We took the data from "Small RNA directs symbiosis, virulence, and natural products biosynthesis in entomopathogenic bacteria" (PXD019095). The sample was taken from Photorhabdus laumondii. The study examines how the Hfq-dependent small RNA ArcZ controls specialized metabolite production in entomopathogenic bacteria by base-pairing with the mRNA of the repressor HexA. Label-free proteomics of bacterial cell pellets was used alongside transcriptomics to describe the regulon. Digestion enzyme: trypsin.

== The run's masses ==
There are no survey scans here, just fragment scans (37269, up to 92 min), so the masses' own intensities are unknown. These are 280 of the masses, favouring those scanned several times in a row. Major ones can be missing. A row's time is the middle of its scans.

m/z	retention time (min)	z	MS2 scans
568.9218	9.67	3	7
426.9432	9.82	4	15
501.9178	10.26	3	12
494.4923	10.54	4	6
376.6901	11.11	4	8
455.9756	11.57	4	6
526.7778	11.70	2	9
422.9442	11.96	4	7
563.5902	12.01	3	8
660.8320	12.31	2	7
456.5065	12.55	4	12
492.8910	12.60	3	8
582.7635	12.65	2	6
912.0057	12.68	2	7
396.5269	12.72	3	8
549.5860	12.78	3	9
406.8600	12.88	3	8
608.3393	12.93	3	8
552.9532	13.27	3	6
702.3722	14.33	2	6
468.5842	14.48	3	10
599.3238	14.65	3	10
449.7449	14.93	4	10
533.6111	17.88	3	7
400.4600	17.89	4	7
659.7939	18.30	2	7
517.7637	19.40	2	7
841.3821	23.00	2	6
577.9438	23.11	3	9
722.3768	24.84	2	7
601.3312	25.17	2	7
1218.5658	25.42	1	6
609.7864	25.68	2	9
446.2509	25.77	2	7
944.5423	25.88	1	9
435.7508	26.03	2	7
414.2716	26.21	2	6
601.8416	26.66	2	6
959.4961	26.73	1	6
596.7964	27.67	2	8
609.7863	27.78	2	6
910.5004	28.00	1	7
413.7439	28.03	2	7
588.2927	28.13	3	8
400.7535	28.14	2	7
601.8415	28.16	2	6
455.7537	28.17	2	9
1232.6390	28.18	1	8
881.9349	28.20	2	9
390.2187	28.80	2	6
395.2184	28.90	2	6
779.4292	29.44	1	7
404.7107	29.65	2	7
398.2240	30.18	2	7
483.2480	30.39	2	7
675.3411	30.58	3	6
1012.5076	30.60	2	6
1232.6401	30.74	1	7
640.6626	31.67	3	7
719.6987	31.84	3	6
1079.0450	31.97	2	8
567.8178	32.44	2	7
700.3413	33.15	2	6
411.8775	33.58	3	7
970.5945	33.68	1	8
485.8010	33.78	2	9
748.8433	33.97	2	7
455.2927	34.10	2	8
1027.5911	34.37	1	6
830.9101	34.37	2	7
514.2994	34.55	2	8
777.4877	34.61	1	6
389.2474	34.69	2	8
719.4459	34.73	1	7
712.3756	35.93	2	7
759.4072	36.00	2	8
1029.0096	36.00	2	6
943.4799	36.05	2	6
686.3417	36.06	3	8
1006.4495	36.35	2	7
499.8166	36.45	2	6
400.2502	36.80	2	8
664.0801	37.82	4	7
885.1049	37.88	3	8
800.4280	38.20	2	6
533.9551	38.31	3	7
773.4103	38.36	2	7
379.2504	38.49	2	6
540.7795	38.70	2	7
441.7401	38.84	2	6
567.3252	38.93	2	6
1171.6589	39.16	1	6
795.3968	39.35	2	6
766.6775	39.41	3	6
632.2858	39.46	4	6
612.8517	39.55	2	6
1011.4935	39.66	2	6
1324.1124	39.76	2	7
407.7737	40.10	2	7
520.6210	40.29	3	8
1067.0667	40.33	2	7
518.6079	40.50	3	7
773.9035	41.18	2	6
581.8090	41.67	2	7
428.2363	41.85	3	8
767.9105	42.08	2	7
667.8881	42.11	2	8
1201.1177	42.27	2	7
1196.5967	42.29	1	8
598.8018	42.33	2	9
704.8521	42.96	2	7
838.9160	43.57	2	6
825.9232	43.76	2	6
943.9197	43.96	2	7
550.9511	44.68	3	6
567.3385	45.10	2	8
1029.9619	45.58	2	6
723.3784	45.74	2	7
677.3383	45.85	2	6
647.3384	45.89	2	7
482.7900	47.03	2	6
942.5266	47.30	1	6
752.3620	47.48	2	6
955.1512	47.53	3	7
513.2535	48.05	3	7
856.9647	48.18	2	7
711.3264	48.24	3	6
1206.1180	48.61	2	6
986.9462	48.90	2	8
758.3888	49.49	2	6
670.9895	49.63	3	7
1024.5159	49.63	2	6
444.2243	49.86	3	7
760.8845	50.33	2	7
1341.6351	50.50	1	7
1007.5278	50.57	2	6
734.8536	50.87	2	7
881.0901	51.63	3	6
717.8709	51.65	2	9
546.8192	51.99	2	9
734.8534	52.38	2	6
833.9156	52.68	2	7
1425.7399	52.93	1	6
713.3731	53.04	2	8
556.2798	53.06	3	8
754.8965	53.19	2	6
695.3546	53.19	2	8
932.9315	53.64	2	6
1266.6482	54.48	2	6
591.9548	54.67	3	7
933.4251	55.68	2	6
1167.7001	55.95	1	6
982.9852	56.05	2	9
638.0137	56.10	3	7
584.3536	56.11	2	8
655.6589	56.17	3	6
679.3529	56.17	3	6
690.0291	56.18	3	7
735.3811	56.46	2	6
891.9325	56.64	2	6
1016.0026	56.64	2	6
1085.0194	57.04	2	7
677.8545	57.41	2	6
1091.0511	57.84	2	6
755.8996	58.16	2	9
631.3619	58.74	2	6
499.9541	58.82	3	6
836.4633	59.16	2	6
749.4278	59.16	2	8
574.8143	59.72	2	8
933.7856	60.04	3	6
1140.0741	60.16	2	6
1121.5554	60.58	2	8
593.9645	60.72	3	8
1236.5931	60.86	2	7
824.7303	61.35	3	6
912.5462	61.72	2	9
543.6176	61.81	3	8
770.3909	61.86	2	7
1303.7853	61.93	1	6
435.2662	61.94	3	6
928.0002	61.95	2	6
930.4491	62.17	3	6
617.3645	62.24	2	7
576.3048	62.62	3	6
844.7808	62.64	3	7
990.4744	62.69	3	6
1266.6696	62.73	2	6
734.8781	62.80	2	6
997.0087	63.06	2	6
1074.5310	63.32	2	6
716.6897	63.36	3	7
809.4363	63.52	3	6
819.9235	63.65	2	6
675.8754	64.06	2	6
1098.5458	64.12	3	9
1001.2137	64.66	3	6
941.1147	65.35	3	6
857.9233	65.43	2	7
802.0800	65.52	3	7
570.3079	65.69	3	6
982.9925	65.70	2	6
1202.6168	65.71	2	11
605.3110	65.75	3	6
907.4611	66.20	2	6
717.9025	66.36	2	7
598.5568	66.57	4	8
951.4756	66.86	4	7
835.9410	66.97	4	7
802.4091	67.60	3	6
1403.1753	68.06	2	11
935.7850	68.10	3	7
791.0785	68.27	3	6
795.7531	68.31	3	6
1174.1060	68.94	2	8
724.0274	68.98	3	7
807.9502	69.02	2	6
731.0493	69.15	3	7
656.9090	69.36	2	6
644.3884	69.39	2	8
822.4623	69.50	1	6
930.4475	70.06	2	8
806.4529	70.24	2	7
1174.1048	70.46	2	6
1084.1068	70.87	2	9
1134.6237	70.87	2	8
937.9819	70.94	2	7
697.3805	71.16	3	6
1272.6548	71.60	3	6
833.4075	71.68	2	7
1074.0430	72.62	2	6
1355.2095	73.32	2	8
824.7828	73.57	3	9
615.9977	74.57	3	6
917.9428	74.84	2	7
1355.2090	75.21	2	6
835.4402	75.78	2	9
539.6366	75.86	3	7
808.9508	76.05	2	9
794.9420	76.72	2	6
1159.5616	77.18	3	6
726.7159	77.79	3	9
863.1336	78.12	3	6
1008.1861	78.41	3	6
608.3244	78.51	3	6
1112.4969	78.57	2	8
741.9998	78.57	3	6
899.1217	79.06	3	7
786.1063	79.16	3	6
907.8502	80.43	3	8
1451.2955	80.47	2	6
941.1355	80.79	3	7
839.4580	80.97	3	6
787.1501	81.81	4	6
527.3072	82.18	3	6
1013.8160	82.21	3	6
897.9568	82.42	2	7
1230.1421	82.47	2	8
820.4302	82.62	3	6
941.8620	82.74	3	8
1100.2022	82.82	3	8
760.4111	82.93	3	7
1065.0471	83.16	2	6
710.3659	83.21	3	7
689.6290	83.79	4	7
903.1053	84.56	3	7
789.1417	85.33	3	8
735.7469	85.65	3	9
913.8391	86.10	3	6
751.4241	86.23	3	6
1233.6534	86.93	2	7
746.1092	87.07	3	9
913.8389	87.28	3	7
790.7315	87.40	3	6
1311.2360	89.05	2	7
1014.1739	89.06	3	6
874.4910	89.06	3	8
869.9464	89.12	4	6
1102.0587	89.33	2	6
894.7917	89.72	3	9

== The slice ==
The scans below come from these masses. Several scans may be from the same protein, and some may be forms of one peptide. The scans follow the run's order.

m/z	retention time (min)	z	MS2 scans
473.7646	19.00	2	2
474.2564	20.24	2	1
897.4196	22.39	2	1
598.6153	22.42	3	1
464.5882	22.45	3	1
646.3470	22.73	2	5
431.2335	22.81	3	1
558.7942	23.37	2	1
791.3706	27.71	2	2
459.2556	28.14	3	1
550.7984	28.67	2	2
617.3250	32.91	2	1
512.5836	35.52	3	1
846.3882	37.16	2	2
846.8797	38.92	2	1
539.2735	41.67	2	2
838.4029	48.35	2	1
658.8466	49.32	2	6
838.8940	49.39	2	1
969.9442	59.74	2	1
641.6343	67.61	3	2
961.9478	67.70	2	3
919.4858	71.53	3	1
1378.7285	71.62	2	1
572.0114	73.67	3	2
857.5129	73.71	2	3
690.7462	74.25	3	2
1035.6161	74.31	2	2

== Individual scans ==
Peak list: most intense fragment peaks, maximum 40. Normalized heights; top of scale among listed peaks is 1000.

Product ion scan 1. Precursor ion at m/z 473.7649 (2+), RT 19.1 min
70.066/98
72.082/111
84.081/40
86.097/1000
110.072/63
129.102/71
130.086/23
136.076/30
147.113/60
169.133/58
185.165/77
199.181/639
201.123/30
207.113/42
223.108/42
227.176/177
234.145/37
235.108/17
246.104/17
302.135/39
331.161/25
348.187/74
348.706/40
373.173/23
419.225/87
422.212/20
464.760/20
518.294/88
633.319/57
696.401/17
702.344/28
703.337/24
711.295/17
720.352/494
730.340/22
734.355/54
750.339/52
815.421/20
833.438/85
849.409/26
Fragment annotation: 86.10 is imm(L/I); 199.18 is a2; 720.35 is y7; 227.18 is b2; 72.08 is imm(V); 518.29 is y5; 419.23 is y4; 833.44 is y8; 348.19 is y3; 129.10 is y1-H2O; 147.11 is y1; 633.32 is y6; 84.08 is imm(K-NH3); 302.14 is int SDV; 234.15 is y2; 201.12 is int LS; 702.34 is y7-H2O; 331.16 is y3-NH3; 703.34 is y7-H2O iso1; 373.17 is int SDVA; 130.09 is y1-NH3; 464.76 is p-H2O 2+; 815.42 is y8-H2O
Likeliest peptide: LLSDVANSK, 99%

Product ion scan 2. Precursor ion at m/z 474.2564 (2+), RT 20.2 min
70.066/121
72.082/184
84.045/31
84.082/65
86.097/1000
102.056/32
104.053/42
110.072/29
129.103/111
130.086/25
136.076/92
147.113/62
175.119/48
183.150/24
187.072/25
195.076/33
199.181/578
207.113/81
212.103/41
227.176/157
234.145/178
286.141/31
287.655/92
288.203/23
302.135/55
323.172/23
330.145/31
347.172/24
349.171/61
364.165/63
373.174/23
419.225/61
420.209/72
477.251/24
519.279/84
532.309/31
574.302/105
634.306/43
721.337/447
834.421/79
Against scan 1, this peptide measures about 0.98 Da heavier. The peaks in common include that scan's b2, y1 and y2. Moved by the same mass: that scan's y3 to 349.17, y4 to 420.21, y5 to 519.28, y6 to 634.31, y7 to 721.34.
Fragment annotation: 86.10 is imm(L/I); 199.18 is a2; 721.34 is y7; 72.08 is imm(V); 234.15 is y2; 227.18 is b2; 129.10 is y1-H2O; 519.28 is y5; 834.42 is y8; 420.21 is y4; 84.08 is imm(K-NH3); 147.11 is y1; 349.17 is y3; 302.14 is int SDV; 634.31 is y6; 286.14 is int DVA; 130.09 is y1-NH3; 187.07 is int AN[+0.9840]; 373.17 is int SDVA
Likeliest peptide: LLSDVAN[+0.9840]SK, 99%

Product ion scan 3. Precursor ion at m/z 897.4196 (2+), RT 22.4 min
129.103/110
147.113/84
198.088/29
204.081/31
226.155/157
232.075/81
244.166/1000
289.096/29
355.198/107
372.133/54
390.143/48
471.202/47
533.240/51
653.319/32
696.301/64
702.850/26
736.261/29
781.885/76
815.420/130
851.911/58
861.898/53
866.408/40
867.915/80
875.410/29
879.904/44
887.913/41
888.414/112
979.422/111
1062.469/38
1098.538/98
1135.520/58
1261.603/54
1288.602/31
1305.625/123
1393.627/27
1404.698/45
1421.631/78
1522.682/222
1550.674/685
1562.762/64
Fragment annotation: 244.17 is y2; 1550.67 is b14; 1522.68 is a14; 226.16 is y2-H2O; 815.42 is b8; 1305.63 is y11; 888.41 is p-H2O 2+; 979.42 is y8; 129.10 is y1-H2O; 355.20 is y3-H2O; 1098.54 is b11; 147.11 is y1; 232.08 is b2; 1421.63 is b13; 781.89 is y14 2+; 696.30 is y5; 1562.76 is y14; 1135.52 is y9; 1261.60 is b12; 372.13 is b4-H2O; 861.90 is y15 2+; 533.24 is y4; 390.14 is b4; 471.20 is b5-H2O; 1404.70 is y12; 653.32 is y11 2+; 1288.60 is y11-NH3; 204.08 is a2; 289.10 is b3; 736.26 is int PGEYC[+57.0215]E; 1393.63 is a13; 702.85 is y12 2+
Likeliest peptide: AC[+57.0215]GTVGIRPGEYC[+57.0215]EPK, 99%

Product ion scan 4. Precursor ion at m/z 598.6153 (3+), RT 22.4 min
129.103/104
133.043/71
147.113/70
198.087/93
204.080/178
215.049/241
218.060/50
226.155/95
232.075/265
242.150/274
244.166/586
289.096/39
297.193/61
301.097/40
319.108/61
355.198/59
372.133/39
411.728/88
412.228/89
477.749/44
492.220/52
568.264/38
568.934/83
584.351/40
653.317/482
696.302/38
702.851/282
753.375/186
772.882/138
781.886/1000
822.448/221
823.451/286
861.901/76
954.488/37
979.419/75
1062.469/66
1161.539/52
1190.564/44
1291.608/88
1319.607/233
Same neutral mass as scan 3, at another charge and at about the same time. Shared peaks include that scan's y1, y2, y5, y8, y11 2+, y12 2+, y14 2+ and y15 2+.
Fragment annotation: 781.89 is y14 2+; 244.17 is y2; 653.32 is y11 2+; 702.85 is y12 2+; 232.08 is b2; 753.38 is y13 2+; 204.08 is a2; 772.88 is y14-H2O 2+; 129.10 is y1-H2O; 226.16 is y2-H2O; 861.90 is y15 2+; 979.42 is y8; 133.04 is imm(C(cam)); 147.11 is y1; 319.11 is int C[+57.0215]GT; 355.20 is y3-H2O; 218.06 is int C[+57.0215]G; 301.10 is int C[+57.0215]GT-H2O; 289.10 is b3; 372.13 is b4-H2O; 568.26 is y9 2+; 696.30 is y5
Likeliest peptide: AC[+57.0215]GTVGIRPGEYC[+57.0215]EPK, 99%

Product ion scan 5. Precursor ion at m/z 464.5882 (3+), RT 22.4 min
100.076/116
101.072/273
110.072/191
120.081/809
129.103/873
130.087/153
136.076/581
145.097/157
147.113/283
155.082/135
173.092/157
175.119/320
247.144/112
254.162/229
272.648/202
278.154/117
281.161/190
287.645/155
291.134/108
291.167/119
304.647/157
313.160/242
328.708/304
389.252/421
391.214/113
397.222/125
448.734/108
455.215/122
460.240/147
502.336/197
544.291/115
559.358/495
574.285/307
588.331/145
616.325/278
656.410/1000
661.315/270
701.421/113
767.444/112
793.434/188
Fragment annotation: 656.41 is y6; 120.08 is imm(F); 559.36 is y5; 389.25 is y3; 175.12 is y1; 328.71 is y6 2+; 101.07 is imm(Q); 502.34 is y4; 304.65 is b5 2+; 544.29 is b5-CH4SO; 767.44 is y7-NH3
Likeliest peptide: FKGQM[+15.9949]QPGITLR, 95%

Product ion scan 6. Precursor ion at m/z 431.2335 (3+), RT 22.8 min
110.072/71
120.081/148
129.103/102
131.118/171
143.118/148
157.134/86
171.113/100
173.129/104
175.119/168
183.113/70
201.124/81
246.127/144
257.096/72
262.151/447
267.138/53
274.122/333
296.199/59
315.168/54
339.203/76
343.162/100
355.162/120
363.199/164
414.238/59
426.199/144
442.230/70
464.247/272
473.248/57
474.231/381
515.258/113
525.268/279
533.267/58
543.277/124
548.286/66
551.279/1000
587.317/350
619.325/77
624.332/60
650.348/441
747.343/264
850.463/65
Fragment annotation: 551.28 is y5; 650.35 is y6; 525.27 is b6-H2O; 464.25 is y4; 175.12 is y1; 363.20 is y3; 143.12 is a2; 543.28 is b6; 173.13 is int VT-CO; 343.16 is b4; 171.11 is b2; 201.12 is int VT; 442.23 is b5; 183.11 is int VT-H2O; 850.46 is y8; 624.33 is b7-H2O; 414.24 is a5; 533.27 is y5-H2O; 315.17 is a4; 267.14 is y5-H2O 2+
Likeliest peptide: VADGVTVVSTSTR, 99%

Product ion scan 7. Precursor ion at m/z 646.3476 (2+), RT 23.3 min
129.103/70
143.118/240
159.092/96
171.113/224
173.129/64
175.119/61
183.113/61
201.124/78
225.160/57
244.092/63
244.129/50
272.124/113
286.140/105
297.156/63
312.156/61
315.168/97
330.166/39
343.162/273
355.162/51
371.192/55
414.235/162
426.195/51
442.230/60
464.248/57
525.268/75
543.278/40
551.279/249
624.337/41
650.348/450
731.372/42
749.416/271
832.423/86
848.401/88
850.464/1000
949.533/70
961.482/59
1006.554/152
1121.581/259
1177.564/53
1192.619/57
The same neutral mass as scan 6, at another charge. The peaks in common include that scan's b4, b5, b6, y1, y4, y5, y6 and y8.
Fragment annotation: 850.46 is y8; 650.35 is y6; 343.16 is b4; 749.42 is y7; 1121.58 is y11; 551.28 is y5; 143.12 is a2; 171.11 is b2; 414.24 is a5; 1006.55 is y10; 272.12 is int DGV; 286.14 is b3; 315.17 is a4; 525.27 is b6-H2O; 949.53 is y9; 244.09 is int ADG; 175.12 is y1; 442.23 is b5; 464.25 is y4; 1192.62 is y12; 624.34 is b7-H2O; 543.28 is b6
Likeliest peptide: VADGVTVVSTSTR, 99%
Likely interfering peptide: ISELSEEQIDK/2 at m/z 645.82, with 201.12 is b2; 330.17 is b3; 848.40 is y7; 961.48 is y8; 1177.56 is y10

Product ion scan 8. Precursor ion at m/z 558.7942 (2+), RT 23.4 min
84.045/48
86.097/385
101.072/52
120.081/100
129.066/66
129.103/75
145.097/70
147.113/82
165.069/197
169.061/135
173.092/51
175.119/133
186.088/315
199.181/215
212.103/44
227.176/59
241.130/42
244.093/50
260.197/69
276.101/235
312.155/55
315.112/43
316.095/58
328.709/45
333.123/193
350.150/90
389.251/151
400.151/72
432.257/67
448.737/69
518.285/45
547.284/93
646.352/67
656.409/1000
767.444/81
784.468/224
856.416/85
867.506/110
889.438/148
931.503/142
Against scan 5, this peptide measures about 275.17 Da lighter. Shared peaks include that scan's y1, y3, y6 and y6 2+.
Fragment annotation: 656.41 is y6; 86.10 is imm(L/I); 186.09 is b2; 276.10 is int QM[+15.9949]; 784.47 is y7; 333.12 is b3; 389.25 is y3; 931.50 is y8; 169.06 is b2-NH3; 175.12 is y1; 867.51 is y8-CH4SO; 767.44 is y7-NH3; 316.10 is b3-NH3; 101.07 is imm(Q); 84.05 is imm(Q-NH3); 328.71 is y6 2+; 315.11 is b3-H2O
Likeliest peptide: GQM[+15.9949]QPGITLR, 99%

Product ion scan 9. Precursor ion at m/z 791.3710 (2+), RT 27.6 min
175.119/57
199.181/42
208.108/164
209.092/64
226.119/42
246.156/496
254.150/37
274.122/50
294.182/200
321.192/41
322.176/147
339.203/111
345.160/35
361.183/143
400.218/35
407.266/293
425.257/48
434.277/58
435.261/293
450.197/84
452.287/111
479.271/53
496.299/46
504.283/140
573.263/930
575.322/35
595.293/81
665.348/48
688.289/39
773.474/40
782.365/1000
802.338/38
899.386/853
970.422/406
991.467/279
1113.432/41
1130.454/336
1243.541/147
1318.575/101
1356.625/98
Fragment annotation: 782.37 is p-H2O 2+; 573.26 is y5; 899.39 is y8; 246.16 is y2; 970.42 is y9; 1130.45 is y10; 435.26 is b4-NH3; 991.47 is b9-H2O; 208.11 is b2-H2O; 322.18 is b3-NH3; 1243.54 is y11; 361.18 is y3; 339.20 is b3; 452.29 is b4; 1318.58 is b12-H2O; 1356.63 is y12; 450.20 is y8 2+; 595.29 is b5-NH3; 209.09 is b2-NH3; 434.28 is b4-H2O; 175.12 is y1; 274.12 is int LC[+57.0215]; 665.35 is b6-H2O; 226.12 is b2; 1113.43 is y10-NH3; 321.19 is b3-H2O; 688.29 is y6; 802.34 is y7; 345.16 is int LC[+57.0215]A
Likeliest peptide: QPILC[+57.0215]APNDPDDAR, 99%

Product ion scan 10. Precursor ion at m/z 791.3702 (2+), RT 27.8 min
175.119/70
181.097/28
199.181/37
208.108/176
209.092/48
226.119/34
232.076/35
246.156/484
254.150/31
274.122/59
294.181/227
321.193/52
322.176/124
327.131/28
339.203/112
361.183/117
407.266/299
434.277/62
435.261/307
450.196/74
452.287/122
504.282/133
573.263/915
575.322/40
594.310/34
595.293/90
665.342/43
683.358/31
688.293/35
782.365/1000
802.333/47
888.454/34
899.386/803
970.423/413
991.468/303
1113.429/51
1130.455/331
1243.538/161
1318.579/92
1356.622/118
Same precursor as scan 9 and at about the same time. Shared peaks include scan 9's y6, y7, y8, y8 2+, y9, y10, y11 and y12.
Fragment annotation: 782.37 is p-H2O 2+; 573.26 is y5; 899.39 is y8; 246.16 is y2; 970.42 is y9; 1130.46 is y10; 435.26 is b4-NH3; 991.47 is b9-H2O; 208.11 is b2-H2O; 1243.54 is y11; 322.18 is b3-NH3; 452.29 is b4; 1356.62 is y12; 361.18 is y3; 339.20 is b3; 1318.58 is b12-H2O; 595.29 is b5-NH3; 450.20 is y8 2+; 175.12 is y1; 434.28 is b4-H2O; 274.12 is int LC[+57.0215]; 321.19 is b3-H2O; 1113.43 is y10-NH3; 209.09 is b2-NH3; 802.33 is y7; 665.34 is b6-H2O; 232.08 is int C[+57.0215]A; 688.29 is y6; 226.12 is b2; 594.31 is b5-H2O; 683.36 is b6; 327.13 is int PND
Likeliest peptide: QPILC[+57.0215]APNDPDDAR, 99%

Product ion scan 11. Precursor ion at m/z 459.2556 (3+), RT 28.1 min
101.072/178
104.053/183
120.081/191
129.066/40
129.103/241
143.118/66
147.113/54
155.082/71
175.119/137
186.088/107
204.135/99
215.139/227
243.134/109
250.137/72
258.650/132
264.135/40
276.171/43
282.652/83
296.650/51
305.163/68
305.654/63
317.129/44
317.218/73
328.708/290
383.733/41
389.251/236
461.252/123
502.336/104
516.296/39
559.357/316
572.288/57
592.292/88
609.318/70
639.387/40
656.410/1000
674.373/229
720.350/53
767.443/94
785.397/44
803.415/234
Against scan 5, this peptide measures about 16.00 Da lighter. Recurring here: that scan's y1, y3, y4, y5, y6 and y6 2+. Shifted by that mass, divided by the ion's charge: scan 5's b5 2+ to 296.65.
Fragment annotation: 656.41 is y6; 559.36 is y5; 328.71 is y6 2+; 389.25 is y3; 215.14 is int IT; 120.08 is imm(F); 104.05 is imm(M); 101.07 is imm(Q); 175.12 is y1; 461.25 is b4; 186.09 is int GQ; 502.34 is y4; 767.44 is y7-NH3; 592.29 is b5; 155.08 is int PG; 720.35 is b6; 296.65 is b5 2+; 317.13 is int GQM; 276.17 is b2; 383.73 is y7-H2O 2+; 639.39 is y6-NH3
Likeliest peptide: FKGQMQPGITLR, 98%

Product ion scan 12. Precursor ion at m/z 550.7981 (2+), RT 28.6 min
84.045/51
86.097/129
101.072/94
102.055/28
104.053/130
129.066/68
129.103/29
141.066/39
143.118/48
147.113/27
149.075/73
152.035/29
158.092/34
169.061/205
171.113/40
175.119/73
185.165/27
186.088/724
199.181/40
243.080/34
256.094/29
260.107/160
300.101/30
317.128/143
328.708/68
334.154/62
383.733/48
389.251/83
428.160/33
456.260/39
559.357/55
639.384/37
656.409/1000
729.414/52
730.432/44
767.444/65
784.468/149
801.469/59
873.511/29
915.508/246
Compared with scan 8, the neutral mass is about 15.99 Da lighter. Recurring here: that scan's b2, y1, y3, y6, y6 2+ and y7. Shifted by that mass: that scan's b3 to 317.13, y8 to 915.51.
Fragment annotation: 656.41 is y6; 186.09 is b2; 915.51 is y8; 169.06 is b2-NH3; 260.11 is int QM; 784.47 is y7; 317.13 is b3; 104.05 is imm(M); 86.10 is imm(L/I); 101.07 is imm(Q); 389.25 is y3; 175.12 is y1; 328.71 is y6 2+; 767.44 is y7-NH3; 559.36 is y5; 84.05 is imm(Q-NH3); 143.12 is int GI-CO; 383.73 is y7-H2O 2+; 171.11 is int GI; 639.38 is y6-NH3; 158.09 is a2; 428.16 is b4-NH3; 300.10 is b3-NH3
Likeliest peptide: GQMQPGITLR, 99%

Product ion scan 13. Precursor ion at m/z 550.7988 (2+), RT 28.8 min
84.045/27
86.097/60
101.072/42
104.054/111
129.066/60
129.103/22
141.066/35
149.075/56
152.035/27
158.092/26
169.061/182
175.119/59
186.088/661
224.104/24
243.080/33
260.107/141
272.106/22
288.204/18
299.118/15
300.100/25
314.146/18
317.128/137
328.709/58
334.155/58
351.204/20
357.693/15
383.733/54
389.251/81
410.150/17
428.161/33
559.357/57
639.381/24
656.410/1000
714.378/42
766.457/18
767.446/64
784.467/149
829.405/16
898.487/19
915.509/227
The same precursor as scan 12 and at about the same time. The peaks in common include that scan's b3, y1, y3, y5, y6, y6 2+, y7 and y8.
Fragment annotation: 656.41 is y6; 186.09 is b2; 915.51 is y8; 169.06 is b2-NH3; 784.47 is y7; 260.11 is int QM; 317.13 is b3; 104.05 is imm(M); 389.25 is y3; 767.45 is y7-NH3; 86.10 is imm(L/I); 175.12 is y1; 328.71 is y6 2+; 559.36 is y5; 383.73 is y7-H2O 2+; 101.07 is imm(Q); 428.16 is b4-NH3; 84.05 is imm(Q-NH3); 158.09 is a2; 300.10 is b3-NH3; 639.38 is y6-NH3; 898.49 is y8-NH3; 288.20 is y2; 766.46 is y7-H2O; 299.12 is b3-H2O
Likeliest peptide: GQMQPGITLR, 99%

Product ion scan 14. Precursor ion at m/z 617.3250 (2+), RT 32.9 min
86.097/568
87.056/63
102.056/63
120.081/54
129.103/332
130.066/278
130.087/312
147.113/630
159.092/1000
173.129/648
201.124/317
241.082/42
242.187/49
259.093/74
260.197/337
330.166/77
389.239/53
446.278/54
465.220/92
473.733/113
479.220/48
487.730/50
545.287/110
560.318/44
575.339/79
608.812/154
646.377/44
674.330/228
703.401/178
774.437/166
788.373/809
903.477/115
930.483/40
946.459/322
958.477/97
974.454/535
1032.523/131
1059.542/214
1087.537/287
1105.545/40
Fragment annotation: 159.09 is imm(W); 788.37 is b7; 147.11 is y1; 86.10 is imm(L/I); 974.45 is b8; 260.20 is y2; 129.10 is y1-H2O; 946.46 is a8; 130.09 is y1-NH3; 1087.54 is b9; 674.33 is b6; 1059.54 is a9; 608.81 is p-NH3 2+; 545.29 is b5; 102.06 is imm(E); 87.06 is imm(N); 446.28 is y3; 487.73 is b8 2+; 242.19 is y2-H2O; 479.22 is b8-NH3 2+; 560.32 is y4
Likeliest peptide: RVTGMENWLK, 99%
Likely interfering peptide: SLEEAGASVEIK/2 at m/z 616.82, with 201.12 is b2; 330.17 is b3; 389.24 is y3; 575.34 is y5; 646.38 is y6; 703.40 is y7; 774.44 is y8; 903.48 is y9; 1032.52 is y10

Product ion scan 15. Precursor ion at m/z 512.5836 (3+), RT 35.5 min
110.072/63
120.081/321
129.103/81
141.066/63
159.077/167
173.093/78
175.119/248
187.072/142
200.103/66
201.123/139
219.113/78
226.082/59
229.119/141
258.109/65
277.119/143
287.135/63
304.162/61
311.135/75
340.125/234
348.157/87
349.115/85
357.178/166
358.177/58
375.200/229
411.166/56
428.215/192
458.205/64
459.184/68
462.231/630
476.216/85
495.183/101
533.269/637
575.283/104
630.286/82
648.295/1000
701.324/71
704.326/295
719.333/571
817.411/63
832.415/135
Fragment annotation: 648.30 is y6; 533.27 is y5; 462.23 is y4; 719.33 is y7; 120.08 is imm(F); 704.33 is b6; 175.12 is y1; 375.20 is y3; 428.22 is b4; 159.08 is int AS; 357.18 is b3; 277.12 is int FE; 187.07 is int AD; 229.12 is b2; 201.12 is a2; 832.42 is y8; 575.28 is b5; 348.16 is int AFE; 476.22 is int EQAF; 630.29 is y6-H2O; 219.11 is int AF; 701.32 is y7-H2O; 200.10 is int QA; 258.11 is int EQ; 817.41 is b7; 141.07 is int AS-H2O; 287.14 is y2-NH3; 304.16 is y2; 358.18 is b3 iso1
Likeliest peptide: VEQAFELADASAER, 99%

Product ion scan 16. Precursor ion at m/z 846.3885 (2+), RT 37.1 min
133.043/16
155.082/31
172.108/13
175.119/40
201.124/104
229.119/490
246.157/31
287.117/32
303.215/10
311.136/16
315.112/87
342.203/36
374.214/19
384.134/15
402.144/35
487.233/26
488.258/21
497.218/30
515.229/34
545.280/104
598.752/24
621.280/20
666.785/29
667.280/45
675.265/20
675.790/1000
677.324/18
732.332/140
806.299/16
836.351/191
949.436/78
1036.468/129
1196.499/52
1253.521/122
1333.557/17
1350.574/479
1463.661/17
Fragment annotation: 675.79 is y12 2+; 229.12 is b2; 1350.57 is y12; 836.35 is y7; 732.33 is y13 2+; 1036.47 is y9; 1253.52 is y11; 545.28 is y5; 201.12 is a2; 315.11 is int PGC[+57.0215]; 949.44 is y8; 1196.50 is y10; 667.28 is y12-NH3 2+; 175.12 is y1; 342.20 is b3; 402.14 is int PGC[+57.0215]S; 515.23 is int PGC[+57.0215]SL; 246.16 is y2; 155.08 is int PG; 666.79 is y12-H2O 2+; 598.75 is y10 2+; 488.26 is y4; 675.27 is int PGC[+57.0215]SLC[+57.0215]; 374.21 is y3; 1463.66 is y13; 1333.56 is y12-NH3; 133.04 is imm(C(cam))
Likeliest peptide: VEIPGC[+57.0215]SLC[+57.0215]MGNQAR, 99%

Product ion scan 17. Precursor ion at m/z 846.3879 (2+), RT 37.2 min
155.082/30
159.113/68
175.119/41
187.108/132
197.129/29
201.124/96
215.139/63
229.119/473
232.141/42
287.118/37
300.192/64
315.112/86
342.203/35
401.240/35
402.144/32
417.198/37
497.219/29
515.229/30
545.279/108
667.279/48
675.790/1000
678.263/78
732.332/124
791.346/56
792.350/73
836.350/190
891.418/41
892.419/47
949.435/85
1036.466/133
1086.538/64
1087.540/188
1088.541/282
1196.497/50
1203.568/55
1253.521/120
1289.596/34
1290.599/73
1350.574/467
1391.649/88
The same precursor as scan 16 and at about the same time. Shared peaks include scan 16's y7, y8, y9, y10, y11, y12, y12 2+ and y13 2+.
Fragment annotation: 675.79 is y12 2+; 229.12 is b2; 1350.57 is y12; 836.35 is y7; 1036.47 is y9; 732.33 is y13 2+; 1253.52 is y11; 545.28 is y5; 201.12 is a2; 315.11 is int PGC[+57.0215]; 949.44 is y8; 1196.50 is y10; 667.28 is y12-NH3 2+; 175.12 is y1; 342.20 is b3; 402.14 is int PGC[+57.0215]S; 515.23 is int PGC[+57.0215]SL; 155.08 is int PG
Likeliest peptide: VEIPGC[+57.0215]SLC[+57.0215]MGNQAR, 99%
Likely interfering peptide: SVITSDPVVIGNC[+57.0215]DGR/2 at m/z 844.92, with 187.11 is b2; 232.14 is y2; 300.19 is b3; 401.24 is b4; 678.26 is y6; 791.35 is y7; 1086.54 is y10

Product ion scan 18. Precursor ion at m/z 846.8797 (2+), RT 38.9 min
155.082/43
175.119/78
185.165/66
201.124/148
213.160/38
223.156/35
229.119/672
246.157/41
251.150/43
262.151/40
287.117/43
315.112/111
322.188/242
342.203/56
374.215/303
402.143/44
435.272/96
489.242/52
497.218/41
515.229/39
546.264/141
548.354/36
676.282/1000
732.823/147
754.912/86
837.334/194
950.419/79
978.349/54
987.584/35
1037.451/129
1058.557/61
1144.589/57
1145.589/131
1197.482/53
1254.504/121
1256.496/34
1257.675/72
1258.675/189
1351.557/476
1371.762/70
Relative to scan 16, the neutral mass is about 0.98 Da heavier. Shared peaks include that scan's b2, b3, y1, y2 and y3. Shifted by that mass: that scan's y4 to 489.24, y5 to 546.26, y7 to 837.33, y8 to 950.42, y9 to 1037.45.
Fragment annotation: 676.28 is y12 2+; 229.12 is b2; 1351.56 is y12; 374.22 is y3; 837.33 is y7; 201.12 is a2; 732.82 is y13 2+; 546.26 is y5; 1037.45 is y9; 1254.50 is y11; 315.11 is int PGC[+57.0215]; 950.42 is y8; 175.12 is y1; 342.20 is b3; 1197.48 is y10; 489.24 is y4; 402.14 is int PGC[+57.0215]S; 155.08 is int PG; 246.16 is y2; 515.23 is int PGC[+57.0215]SL
Likeliest peptide: VEIPGC[+57.0215]SLC[+57.0215]MGN[+0.9840]QAR, 98%

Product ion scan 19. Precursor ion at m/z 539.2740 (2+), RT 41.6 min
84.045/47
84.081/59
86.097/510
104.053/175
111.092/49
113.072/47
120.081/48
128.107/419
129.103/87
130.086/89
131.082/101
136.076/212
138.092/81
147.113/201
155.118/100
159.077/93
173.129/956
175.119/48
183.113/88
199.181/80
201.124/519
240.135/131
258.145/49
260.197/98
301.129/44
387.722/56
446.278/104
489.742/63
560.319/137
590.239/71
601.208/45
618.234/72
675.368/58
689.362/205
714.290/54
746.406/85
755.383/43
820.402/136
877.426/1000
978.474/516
Relative to scan 14, the neutral mass is about 156.10 Da lighter. Shared peaks include scan 14's y1, y2, y3 and y4.
Fragment annotation: 877.43 is y7; 173.13 is a2; 201.12 is b2; 978.47 is y8; 86.10 is imm(L/I); 689.36 is y5; 147.11 is y1; 104.05 is imm(M); 560.32 is y4; 820.40 is y6; 240.14 is b3-H2O; 446.28 is y3; 131.08 is int TG-CO; 260.20 is y2; 159.08 is int TG; 130.09 is y1-NH3; 183.11 is b2-H2O; 129.10 is y1-H2O; 489.74 is y8 2+; 84.08 is imm(K-NH3); 258.15 is b3; 84.05 is imm(E-H2O); 301.13 is int NW
Likeliest peptide: VTGMENWLK, 99%

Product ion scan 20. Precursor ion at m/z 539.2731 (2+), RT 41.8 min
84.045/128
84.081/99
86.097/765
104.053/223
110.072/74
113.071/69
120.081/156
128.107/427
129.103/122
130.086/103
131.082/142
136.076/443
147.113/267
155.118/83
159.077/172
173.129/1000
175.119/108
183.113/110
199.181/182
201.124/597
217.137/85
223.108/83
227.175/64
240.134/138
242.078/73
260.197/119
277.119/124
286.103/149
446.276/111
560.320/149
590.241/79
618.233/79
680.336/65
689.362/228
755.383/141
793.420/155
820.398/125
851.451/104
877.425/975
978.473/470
Same precursor as scan 19 and at about the same time. Recurring here: that scan's y1, y2, y3, y4, y5, y6, y7 and y8.
Fragment annotation: 173.13 is a2; 877.43 is y7; 86.10 is imm(L/I); 201.12 is b2; 978.47 is y8; 147.11 is y1; 689.36 is y5; 104.05 is imm(M); 159.08 is int TG; 560.32 is y4; 131.08 is int TG-CO; 240.13 is b3-H2O; 84.05 is imm(E-H2O); 820.40 is y6; 129.10 is y1-H2O; 260.20 is y2; 446.28 is y3; 183.11 is b2-H2O; 130.09 is y1-NH3; 84.08 is imm(K-NH3)
Likeliest peptide: VTGMENWLK, 99%

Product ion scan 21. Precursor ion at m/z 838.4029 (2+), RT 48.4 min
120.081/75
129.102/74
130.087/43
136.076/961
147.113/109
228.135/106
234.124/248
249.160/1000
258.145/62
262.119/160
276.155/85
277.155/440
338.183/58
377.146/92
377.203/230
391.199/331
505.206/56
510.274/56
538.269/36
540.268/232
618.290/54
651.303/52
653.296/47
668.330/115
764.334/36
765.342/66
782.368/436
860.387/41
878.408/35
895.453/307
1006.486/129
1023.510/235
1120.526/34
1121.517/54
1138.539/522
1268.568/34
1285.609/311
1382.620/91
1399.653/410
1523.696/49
Fragment annotation: 249.16 is a2; 136.08 is imm(Y); 1138.54 is y9; 277.16 is b2; 782.37 is y6; 1399.65 is y11; 391.20 is b3; 1285.61 is y10; 895.45 is y7; 234.12 is int NF-CO; 1023.51 is y8; 540.27 is y4; 377.20 is y3; 262.12 is int NF; 1006.49 is y8-NH3; 668.33 is y5; 147.11 is y1; 228.14 is int LN; 377.15 is int NFD; 276.16 is y2; 120.08 is imm(F); 129.10 is y1-H2O; 765.34 is y6-NH3; 258.15 is y2-H2O; 510.27 is a4; 505.21 is int NFDQ; 1121.52 is y9-NH3; 651.30 is y5-NH3; 653.30 is b5; 130.09 is y1-NH3; 538.27 is b4; 1120.53 is y9-H2O
Likeliest peptide: YLNFDQLNQYTEK, 99%

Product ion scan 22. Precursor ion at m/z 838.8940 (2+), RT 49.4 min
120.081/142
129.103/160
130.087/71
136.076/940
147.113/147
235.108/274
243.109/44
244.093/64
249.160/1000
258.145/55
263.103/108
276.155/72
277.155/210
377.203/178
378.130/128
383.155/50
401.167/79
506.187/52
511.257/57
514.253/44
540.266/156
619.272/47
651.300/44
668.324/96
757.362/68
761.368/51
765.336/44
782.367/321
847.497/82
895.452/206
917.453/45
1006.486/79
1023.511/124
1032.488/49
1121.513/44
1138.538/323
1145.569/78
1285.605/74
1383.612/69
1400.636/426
Relative to scan 21, the neutral mass is about 0.98 Da heavier. The peaks in common include scan 21's y2, y3, y4, y5, y6, y8, y9 and y10. Moved by the same mass: scan 21's y11 to 1400.64.
Fragment annotation: 249.16 is a2; 136.08 is imm(Y); 1400.64 is y11; 1138.54 is y9; 782.37 is y6; 235.11 is int N[+0.9840]F-CO; 277.16 is b2; 377.20 is y3; 129.10 is y1-H2O; 540.27 is y4; 147.11 is y1; 120.08 is imm(F); 378.13 is int N[+0.9840]FD; 1023.51 is y8; 263.10 is int N[+0.9840]F; 668.32 is y5; 1006.49 is y8-NH3; 1285.61 is y10; 276.16 is y2; 130.09 is y1-NH3; 1383.61 is b11-H2O; 757.36 is y12 2+; 244.09 is int DQ; 258.15 is y2-H2O; 506.19 is int N[+0.9840]FDQ; 651.30 is y5-NH3; 243.11 is int NQ; 1121.51 is y9-NH3
Likeliest peptide: YLN[+0.9840]FDQLNQYTEK, 99%

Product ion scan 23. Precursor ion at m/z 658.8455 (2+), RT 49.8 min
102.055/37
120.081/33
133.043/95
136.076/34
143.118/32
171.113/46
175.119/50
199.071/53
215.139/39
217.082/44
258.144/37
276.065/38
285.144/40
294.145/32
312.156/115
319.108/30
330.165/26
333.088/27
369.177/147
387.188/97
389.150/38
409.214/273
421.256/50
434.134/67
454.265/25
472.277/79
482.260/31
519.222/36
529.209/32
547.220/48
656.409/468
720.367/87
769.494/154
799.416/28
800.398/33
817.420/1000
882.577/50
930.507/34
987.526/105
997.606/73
Fragment annotation: 817.42 is y7; 409.21 is y7 2+; 369.18 is b4-H2O; 312.16 is b3-H2O; 987.53 is y9; 387.19 is b4; 720.37 is y6; 199.07 is b2-H2O; 175.12 is y1; 421.26 is y3; 171.11 is int LG; 217.08 is b2; 102.06 is a1; 258.14 is int SLG; 930.51 is y8; 120.08 is imm(F); 800.40 is y7-NH3; 143.12 is int LG-CO; 482.26 is b5-H2O; 799.42 is y7-H2O; 330.17 is b3
Likeliest peptide: ESLGLPPSDVFR, 99%
Likely interfering peptide: TGC[+57.0215]DLLPLTVAR/2 at m/z 658.36, with 319.11 is b3; 434.13 is b4; 547.22 is b5; 656.41 is y6; 769.49 is y7; 882.58 is y8; 997.61 is y9

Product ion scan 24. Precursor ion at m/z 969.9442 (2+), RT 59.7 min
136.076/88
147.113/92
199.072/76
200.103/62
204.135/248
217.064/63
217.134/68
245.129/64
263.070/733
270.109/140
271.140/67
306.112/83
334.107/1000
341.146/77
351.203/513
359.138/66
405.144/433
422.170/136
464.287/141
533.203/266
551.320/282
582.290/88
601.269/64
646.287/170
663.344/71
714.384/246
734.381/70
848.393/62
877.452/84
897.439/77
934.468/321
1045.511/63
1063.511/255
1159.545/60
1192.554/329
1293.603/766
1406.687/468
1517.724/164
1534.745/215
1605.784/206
Fragment annotation: 334.11 is b3; 1293.60 is y11; 263.07 is b2; 351.20 is y3; 1406.69 is y12; 405.14 is b4; 1192.55 is y10; 934.47 is y8; 551.32 is y5; 533.20 is b5; 1063.51 is y9; 204.14 is y2; 714.38 is y6; 1534.75 is y13; 1605.78 is y14; 646.29 is b6; 1517.72 is y13-NH3; 464.29 is y4; 270.11 is b3-CH4SO; 147.11 is y1; 582.29 is b6-CH4SO; 136.08 is imm(Y); 877.45 is y7; 306.11 is a3; 341.15 is b4-CH4SO; 199.07 is b2-CH4SO; 271.14 is int AAQ; 200.10 is int AQ
Likeliest peptide: M[+15.9949]DAAQLTEEGYYSIFGK, 99%

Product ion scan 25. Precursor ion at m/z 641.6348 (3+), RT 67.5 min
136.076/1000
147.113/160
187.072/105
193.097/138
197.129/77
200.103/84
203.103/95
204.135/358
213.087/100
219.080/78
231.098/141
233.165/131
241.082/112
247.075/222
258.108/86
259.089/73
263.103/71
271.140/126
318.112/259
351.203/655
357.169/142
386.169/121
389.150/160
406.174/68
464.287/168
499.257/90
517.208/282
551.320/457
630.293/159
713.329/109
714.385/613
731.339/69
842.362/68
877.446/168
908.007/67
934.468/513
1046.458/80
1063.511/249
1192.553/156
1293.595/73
Relative to scan 24, this peptide measures about 15.99 Da lighter. The peaks in common include that scan's y4, y5, y6, y7, y8, y9, y10 and y11. Moved by the same mass: scan 24's b2 to 247.08, b3 to 318.11, b4 to 389.15, b5 to 517.21, b6 to 630.29.
Fragment annotation: 136.08 is imm(Y); 351.20 is y3; 714.39 is y6; 934.47 is y8; 551.32 is y5; 204.14 is y2; 517.21 is b5; 318.11 is b3; 1063.51 is y9; 247.08 is b2; 464.29 is y4; 877.45 is y7; 147.11 is y1; 389.15 is b4; 630.29 is b6; 1192.55 is y10; 231.10 is int TE; 271.14 is int AAQ; 386.17 is int DAAQ; 241.08 is int EE-H2O; 713.33 is b7-H2O; 187.07 is int DA; 213.09 is int TE-H2O; 203.10 is int TE-CO; 258.11 is int DAA; 200.10 is int AQ; 219.08 is a2; 259.09 is int EE; 1293.60 is y11; 731.34 is b7
Likeliest peptide: MDAAQLTEEGYYSIFGK, 99%

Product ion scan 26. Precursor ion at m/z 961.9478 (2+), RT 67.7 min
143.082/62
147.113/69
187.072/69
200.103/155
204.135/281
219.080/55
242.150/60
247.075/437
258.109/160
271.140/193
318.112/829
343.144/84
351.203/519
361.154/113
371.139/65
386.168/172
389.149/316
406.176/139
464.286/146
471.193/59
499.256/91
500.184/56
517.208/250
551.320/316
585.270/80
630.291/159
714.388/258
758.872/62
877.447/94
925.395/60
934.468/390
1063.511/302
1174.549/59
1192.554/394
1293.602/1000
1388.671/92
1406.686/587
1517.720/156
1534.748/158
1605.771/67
The same neutral mass as scan 25, in a different charge state and at about the same time. The peaks in common include scan 25's y4, y5, y6, y7, y8, y9, y10 and y11.
Fragment annotation: 1293.60 is y11; 318.11 is b3; 1406.69 is y12; 351.20 is y3; 247.08 is b2; 1192.55 is y10; 934.47 is y8; 389.15 is b4; 551.32 is y5; 1063.51 is y9; 204.14 is y2; 714.39 is y6; 517.21 is b5; 271.14 is int AAQ; 386.17 is int DAAQ; 258.11 is int DAA; 630.29 is b6; 1534.75 is y13; 1517.72 is y13-NH3; 200.10 is int AQ; 464.29 is y4; 361.15 is a4; 877.45 is y7; 1388.67 is y12-H2O; 187.07 is int DA; 147.11 is y1; 1605.77 is y14; 371.14 is b4-H2O; 758.87 is y13-H2O 2+; 143.08 is int AA; 242.15 is int QL; 471.19 is int GYYS; 1174.55 is y10-H2O; 500.18 is b5-NH3; 219.08 is a2
Likeliest peptide: MDAAQLTEEGYYSIFGK, 99%

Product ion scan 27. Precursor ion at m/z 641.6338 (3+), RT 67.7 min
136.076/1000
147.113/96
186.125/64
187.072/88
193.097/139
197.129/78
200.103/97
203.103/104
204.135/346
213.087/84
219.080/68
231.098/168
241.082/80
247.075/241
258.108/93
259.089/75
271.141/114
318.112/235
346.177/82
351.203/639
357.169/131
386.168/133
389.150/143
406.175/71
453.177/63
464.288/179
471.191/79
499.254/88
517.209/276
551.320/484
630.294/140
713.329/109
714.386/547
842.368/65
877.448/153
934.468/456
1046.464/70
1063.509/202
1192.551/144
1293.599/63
The same neutral mass as scan 26, in a different charge state and at about the same time. Shared peaks include scan 26's y4, y5, y6, y7, y8, y9, y10 and y11.
Fragment annotation: 136.08 is imm(Y); 351.20 is y3; 714.39 is y6; 551.32 is y5; 934.47 is y8; 204.14 is y2; 517.21 is b5; 247.08 is b2; 318.11 is b3; 1063.51 is y9; 464.29 is y4; 231.10 is int TE; 877.45 is y7; 1192.55 is y10; 389.15 is b4; 630.29 is b6; 386.17 is int DAAQ; 271.14 is int AAQ; 713.33 is b7-H2O; 203.10 is int TE-CO; 200.10 is int AQ; 147.11 is y1; 258.11 is int DAA; 187.07 is int DA; 213.09 is int TE-H2O; 241.08 is int EE-H2O; 471.19 is int GYYS; 259.09 is int EE; 219.08 is a2; 842.37 is b8-H2O; 186.13 is y2-H2O; 1293.60 is y11
Likeliest peptide: MDAAQLTEEGYYSIFGK, 99%

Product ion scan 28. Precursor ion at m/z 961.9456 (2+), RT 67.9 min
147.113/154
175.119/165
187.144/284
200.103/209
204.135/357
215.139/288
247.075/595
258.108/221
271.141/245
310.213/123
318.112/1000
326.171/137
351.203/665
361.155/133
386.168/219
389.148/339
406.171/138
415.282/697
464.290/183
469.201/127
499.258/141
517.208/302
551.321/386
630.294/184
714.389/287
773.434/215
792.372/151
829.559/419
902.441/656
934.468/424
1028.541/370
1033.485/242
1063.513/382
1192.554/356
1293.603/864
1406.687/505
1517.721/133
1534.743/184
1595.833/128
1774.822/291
Same neutral mass as scan 27, in a different charge state and at about the same time. Recurring here: scan 27's y3, y4, y5, y6, y8, y9, y10 and y11.
Fragment annotation: 318.11 is b3; 1293.60 is y11; 351.20 is y3; 247.08 is b2; 1406.69 is y12; 934.47 is y8; 551.32 is y5; 1063.51 is y9; 204.14 is y2; 1192.55 is y10; 389.15 is b4; 517.21 is b5; 1774.82 is y16-NH3; 215.14 is int LT; 714.39 is y6; 187.14 is int LT-CO; 271.14 is int AAQ; 258.11 is int DAA; 386.17 is int DAAQ; 200.10 is int AQ; 630.29 is b6; 1534.74 is y13; 464.29 is y4; 147.11 is y1; 361.16 is a4; 1517.72 is y13-NH3
Likeliest peptide: MDAAQLTEEGYYSIFGK, 99%

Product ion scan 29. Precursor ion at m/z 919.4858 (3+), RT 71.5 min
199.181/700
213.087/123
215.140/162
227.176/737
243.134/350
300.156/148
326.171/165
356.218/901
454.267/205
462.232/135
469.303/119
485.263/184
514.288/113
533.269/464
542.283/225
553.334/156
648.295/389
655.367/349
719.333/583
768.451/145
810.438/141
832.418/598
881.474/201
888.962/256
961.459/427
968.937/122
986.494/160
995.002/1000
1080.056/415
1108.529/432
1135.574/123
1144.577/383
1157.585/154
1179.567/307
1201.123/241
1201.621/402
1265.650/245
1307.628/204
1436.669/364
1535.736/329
Compared with scan 15, this peptide measures about 1220.71 Da heavier. The peaks in common include scan 15's y4, y5, y6, y7 and y8.
Fragment annotation: 995.00 is y18 2+; 356.22 is b3; 227.18 is b2; 199.18 is a2; 832.42 is y8; 719.33 is y7; 533.27 is y5; 1108.53 is y10; 961.46 is y9; 1080.06 is y20 2+; 1201.62 is y22 2+ iso1; 648.30 is y6; 1144.58 is y21 2+; 1436.67 is y13; 243.13 is int LE; 655.37 is b6; 1535.74 is y14; 1179.57 is y11; 888.96 is y16 2+; 1265.65 is y23 2+; 1201.12 is y22 2+; 454.27 is int PDLK; 1307.63 is y12; 485.26 is int LEIE; 326.17 is int LPD; 215.14 is int LE-CO; 986.49 is y18-NH3 2+; 553.33 is int PDLKV; 300.16 is int IEG; 768.45 is b7; 462.23 is y4; 1135.57 is y21-H2O 2+; 213.09 is int PD; 469.30 is b4
Likeliest peptide: ILEIEGLPDLKVEQAFELADASAER, 99%

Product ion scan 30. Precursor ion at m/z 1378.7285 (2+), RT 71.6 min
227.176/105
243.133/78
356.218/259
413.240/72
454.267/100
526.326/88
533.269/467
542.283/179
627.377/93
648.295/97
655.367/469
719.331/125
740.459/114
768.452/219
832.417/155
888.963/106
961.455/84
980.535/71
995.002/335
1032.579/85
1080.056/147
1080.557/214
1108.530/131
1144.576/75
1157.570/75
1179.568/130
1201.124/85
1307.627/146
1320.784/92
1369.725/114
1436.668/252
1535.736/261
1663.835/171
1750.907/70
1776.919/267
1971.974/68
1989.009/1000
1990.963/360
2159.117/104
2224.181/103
Same neutral mass as scan 29, in a different charge state and at about the same time. Shared peaks include scan 29's y12, y13, y14, y16 2+, y18 2+, y20 2+, y21 2+ and y22 2+.
Fragment annotation: 1989.01 is y18; 655.37 is b6; 533.27 is y5; 995.00 is y18 2+; 1776.92 is y16; 1535.74 is y14; 356.22 is b3; 1436.67 is y13; 768.45 is b7; 1080.56 is y20 2+ iso1; 1663.84 is y15; 832.42 is y8; 1080.06 is y20 2+; 1307.63 is y12; 1108.53 is y10; 1179.57 is y11; 719.33 is y7; 740.46 is a7; 1369.73 is p-H2O 2+; 888.96 is y16 2+; 227.18 is b2; 2159.12 is y20; 2224.18 is b20; 454.27 is int PDLK; 648.30 is y6; 627.38 is a6; 1320.78 is b12; 1201.12 is y22 2+; 961.46 is y9; 243.13 is int LE; 1144.58 is y21 2+; 413.24 is int IEGL; 980.54 is b9; 1971.97 is y18-NH3
Likeliest peptide: ILEIEGLPDLKVEQAFELADASAER, 99%

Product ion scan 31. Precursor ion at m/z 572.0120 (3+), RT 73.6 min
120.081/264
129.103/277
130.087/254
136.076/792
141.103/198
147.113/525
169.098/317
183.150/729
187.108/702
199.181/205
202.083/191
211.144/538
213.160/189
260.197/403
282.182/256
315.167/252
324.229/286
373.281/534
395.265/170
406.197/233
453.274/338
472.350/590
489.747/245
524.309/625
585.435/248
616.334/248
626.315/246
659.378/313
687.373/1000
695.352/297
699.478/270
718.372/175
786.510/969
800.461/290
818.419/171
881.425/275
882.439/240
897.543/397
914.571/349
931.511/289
Fragment annotation: 687.37 is b6; 786.51 is y7; 136.08 is imm(Y); 183.15 is int PI-CO; 524.31 is b5; 472.35 is y4; 211.14 is int PI; 373.28 is y3; 147.11 is y1; 260.20 is y2; 897.54 is y8-NH3; 914.57 is y8; 453.27 is int PIIE; 169.10 is b2; 659.38 is a6; 800.46 is b7; 324.23 is int PII; 129.10 is y1-H2O; 699.48 is y6; 282.18 is b3; 130.09 is y1-NH3; 315.17 is int SNI; 616.33 is int PIIEY; 585.44 is y5; 406.20 is int IEY; 141.10 is a2; 202.08 is int SN; 213.16 is int IV; 395.27 is b4
Likeliest peptide: APIIEYLQSNIVLLK, 99%

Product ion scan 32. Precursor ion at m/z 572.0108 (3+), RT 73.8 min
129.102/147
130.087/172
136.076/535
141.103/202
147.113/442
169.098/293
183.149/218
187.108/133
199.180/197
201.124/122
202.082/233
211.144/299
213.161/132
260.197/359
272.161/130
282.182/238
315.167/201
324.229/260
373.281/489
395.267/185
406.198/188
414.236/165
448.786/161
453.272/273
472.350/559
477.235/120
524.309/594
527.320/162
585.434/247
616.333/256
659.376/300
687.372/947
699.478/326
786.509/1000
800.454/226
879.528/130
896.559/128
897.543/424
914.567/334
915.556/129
Same precursor as scan 31 and at about the same time. The peaks in common include that scan's y1, y2, y3, y4, y5, y6, y7 and y8.
Fragment annotation: 786.51 is y7; 687.37 is b6; 524.31 is b5; 472.35 is y4; 136.08 is imm(Y); 373.28 is y3; 147.11 is y1; 897.54 is y8-NH3; 260.20 is y2; 914.57 is y8; 699.48 is y6; 659.38 is a6; 211.14 is int PI; 169.10 is b2; 453.27 is int PIIE; 324.23 is int PII; 616.33 is int PIIEY; 585.43 is y5; 282.18 is b3; 202.08 is int SN; 800.45 is b7; 183.15 is int PI-CO; 141.10 is a2; 315.17 is int SNI; 406.20 is int IEY; 395.27 is b4; 130.09 is y1-NH3; 414.24 is int SNIV; 448.79 is y8-H2O 2+; 129.10 is y1-H2O; 213.16 is int IV; 915.56 is y8 iso1; 896.56 is y8-H2O
Likeliest peptide: APIIEYLQSNIVLLK, 99%

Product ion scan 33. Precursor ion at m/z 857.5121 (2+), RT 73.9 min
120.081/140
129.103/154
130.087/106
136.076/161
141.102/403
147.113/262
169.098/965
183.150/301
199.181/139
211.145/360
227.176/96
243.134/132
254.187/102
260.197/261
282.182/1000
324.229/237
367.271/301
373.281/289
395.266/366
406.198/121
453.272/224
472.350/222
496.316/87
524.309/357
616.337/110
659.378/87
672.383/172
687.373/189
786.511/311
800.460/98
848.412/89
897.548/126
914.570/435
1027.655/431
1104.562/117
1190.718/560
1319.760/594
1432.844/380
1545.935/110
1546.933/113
The same neutral mass as scan 32, in a different charge state and at about the same time. Shared peaks include scan 32's b6, b7, y1, y2, y3, y4, y7 and y8.
Fragment annotation: 282.18 is b3; 169.10 is b2; 1319.76 is y11; 1190.72 is y10; 914.57 is y8; 1027.66 is y9; 141.10 is a2; 1432.84 is y12; 395.27 is b4; 211.15 is int PI; 524.31 is b5; 786.51 is y7; 183.15 is int PI-CO; 367.27 is a4; 373.28 is y3; 147.11 is y1; 260.20 is y2; 324.23 is int PII; 453.27 is int PIIE; 472.35 is y4; 687.37 is b6; 136.08 is imm(Y); 129.10 is y1-H2O; 199.18 is int II-CO; 243.13 is int IE; 897.55 is y8-NH3; 406.20 is int IEY; 1546.93 is y13 iso1; 616.34 is int PIIEY; 1545.94 is y13; 130.09 is y1-NH3; 254.19 is a3; 800.46 is b7; 227.18 is int II; 659.38 is a6; 496.32 is a5
Likeliest peptide: APIIEYLQSNIVLLK, 99%

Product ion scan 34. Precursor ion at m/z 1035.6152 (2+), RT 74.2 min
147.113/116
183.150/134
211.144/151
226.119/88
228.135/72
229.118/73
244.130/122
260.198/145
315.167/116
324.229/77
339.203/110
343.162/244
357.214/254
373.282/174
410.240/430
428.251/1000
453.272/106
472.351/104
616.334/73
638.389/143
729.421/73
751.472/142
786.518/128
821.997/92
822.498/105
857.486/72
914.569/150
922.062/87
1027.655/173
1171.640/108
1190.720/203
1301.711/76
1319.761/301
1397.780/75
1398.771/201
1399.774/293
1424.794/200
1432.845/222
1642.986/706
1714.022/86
Against scan 31, the neutral mass is about 356.20 Da heavier. The peaks in common include scan 31's y1, y2, y3, y4, y7 and y8. Moved by the same mass: that scan's b3 to 638.39 (b6 here), b4 to 751.47 (b7 here).
Fragment annotation: 428.25 is b4; 1642.99 is y14; 410.24 is b4-H2O; 1319.76 is y11; 357.21 is b3; 1432.85 is y12; 1190.72 is y10; 373.28 is y3; 1027.66 is y9; 211.14 is int PI; 914.57 is y8; 260.20 is y2; 638.39 is b6; 751.47 is b7; 183.15 is int PI-CO; 786.52 is y7; 244.13 is int DK; 315.17 is int DKA; 147.11 is y1; 339.20 is b3-H2O; 453.27 is int PIIE; 822.50 is y14 2+ iso1; 472.35 is y4; 822.00 is y14 2+; 1714.02 is y15; 324.23 is int PII; 616.33 is int PIIEY; 229.12 is b2; 729.42 is int PIIEYL; 228.14 is int NI
Likeliest peptide: LDKAPIIEYLQSNIVLLK, 99%

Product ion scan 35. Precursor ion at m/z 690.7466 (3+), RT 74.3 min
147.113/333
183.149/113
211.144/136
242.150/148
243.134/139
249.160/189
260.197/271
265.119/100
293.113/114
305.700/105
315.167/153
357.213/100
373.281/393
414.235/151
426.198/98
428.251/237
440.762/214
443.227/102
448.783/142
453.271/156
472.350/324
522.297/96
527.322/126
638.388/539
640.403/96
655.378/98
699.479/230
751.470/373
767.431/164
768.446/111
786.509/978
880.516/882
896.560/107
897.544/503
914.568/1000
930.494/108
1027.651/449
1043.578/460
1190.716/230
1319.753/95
The same neutral mass as scan 34, at another charge and at about the same time. Shared peaks include scan 34's y2, y3, y4, y7, y8, y9, y10 and y11.
Fragment annotation: 914.57 is y8; 786.51 is y7; 880.52 is b8; 638.39 is b6; 897.54 is y8-NH3; 1043.58 is b9; 1027.65 is y9; 373.28 is y3; 751.47 is b7; 147.11 is y1; 472.35 is y4; 260.20 is y2; 428.25 is b4; 1190.72 is y10; 699.48 is y6; 440.76 is b8 2+; 453.27 is int PIIE; 315.17 is int DKA; 414.24 is int SNIV; 242.15 is int LQ; 448.78 is y8-H2O 2+; 243.13 is int IE; 211.14 is int PI; 293.11 is int EY; 183.15 is int PI-CO; 896.56 is y8-H2O; 443.23 is int LQSN; 357.21 is b3; 265.12 is int EY-CO; 522.30 is b9 2+; 1319.75 is y11
Likeliest peptide: LDKAPIIEYLQSNIVLLK, 99%

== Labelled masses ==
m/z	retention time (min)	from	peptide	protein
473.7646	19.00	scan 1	LLSDVANSK	acnB
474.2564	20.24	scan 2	LLSDVAN[+0.9840]SK	acnB
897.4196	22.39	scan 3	AC[+57.0215]GTVGIRPGEYC[+57.0215]EPK	acnB
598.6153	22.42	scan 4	AC[+57.0215]GTVGIRPGEYC[+57.0215]EPK	acnB
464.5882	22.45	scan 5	FKGQM[+15.9949]QPGITLR	acnB
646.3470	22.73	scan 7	VADGVTVVSTSTR	acnB
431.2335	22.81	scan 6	VADGVTVVSTSTR	acnB
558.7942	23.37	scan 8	GQM[+15.9949]QPGITLR	acnB
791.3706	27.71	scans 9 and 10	QPILC[+57.0215]APNDPDDAR	acnB
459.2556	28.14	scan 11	FKGQMQPGITLR	acnB
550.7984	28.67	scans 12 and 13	GQMQPGITLR	acnB
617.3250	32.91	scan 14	RVTGMENWLK	acnB
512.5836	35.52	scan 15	VEQAFELADASAER	acnB
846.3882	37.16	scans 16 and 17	VEIPGC[+57.0215]SLC[+57.0215]MGNQAR	acnB
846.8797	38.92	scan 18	VEIPGC[+57.0215]SLC[+57.0215]MGN[+0.9840]QAR	acnB
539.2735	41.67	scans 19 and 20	VTGMENWLK	acnB
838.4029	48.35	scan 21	YLNFDQLNQYTEK	acnB
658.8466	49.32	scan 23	ESLGLPPSDVFR	acnB
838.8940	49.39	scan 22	YLN[+0.9840]FDQLNQYTEK	acnB
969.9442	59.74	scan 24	M[+15.9949]DAAQLTEEGYYSIFGK	acnB
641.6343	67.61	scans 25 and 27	MDAAQLTEEGYYSIFGK	acnB
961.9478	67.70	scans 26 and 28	MDAAQLTEEGYYSIFGK	acnB
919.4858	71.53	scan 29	ILEIEGLPDLKVEQAFELADASAER	acnB
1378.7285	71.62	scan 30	ILEIEGLPDLKVEQAFELADASAER	acnB
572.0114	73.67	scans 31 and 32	APIIEYLQSNIVLLK	acnB
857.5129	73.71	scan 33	APIIEYLQSNIVLLK	acnB
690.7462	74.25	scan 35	LDKAPIIEYLQSNIVLLK	acnB
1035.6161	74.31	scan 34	LDKAPIIEYLQSNIVLLK	acnB

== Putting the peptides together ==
- Scans 1, 2, 3, 4, 5, 6, 7, 8, 9, 10, 11, 12, 13, 14, 15, 16, 17, 18, 19, 20, 21, 22, 23, 24, 25, 26, 27, 28, 29, 30, 31, 32, 33, 34 and 35: 16 peptides of Aconitate hydratase B (acnB, A0A6L9JHQ3). These scans cover residues 359-370, 392-407, 536-547, 578-602, 611-628, 644-653, 679-701, 743-759, 764-791 and 843-855 of its 865 residues.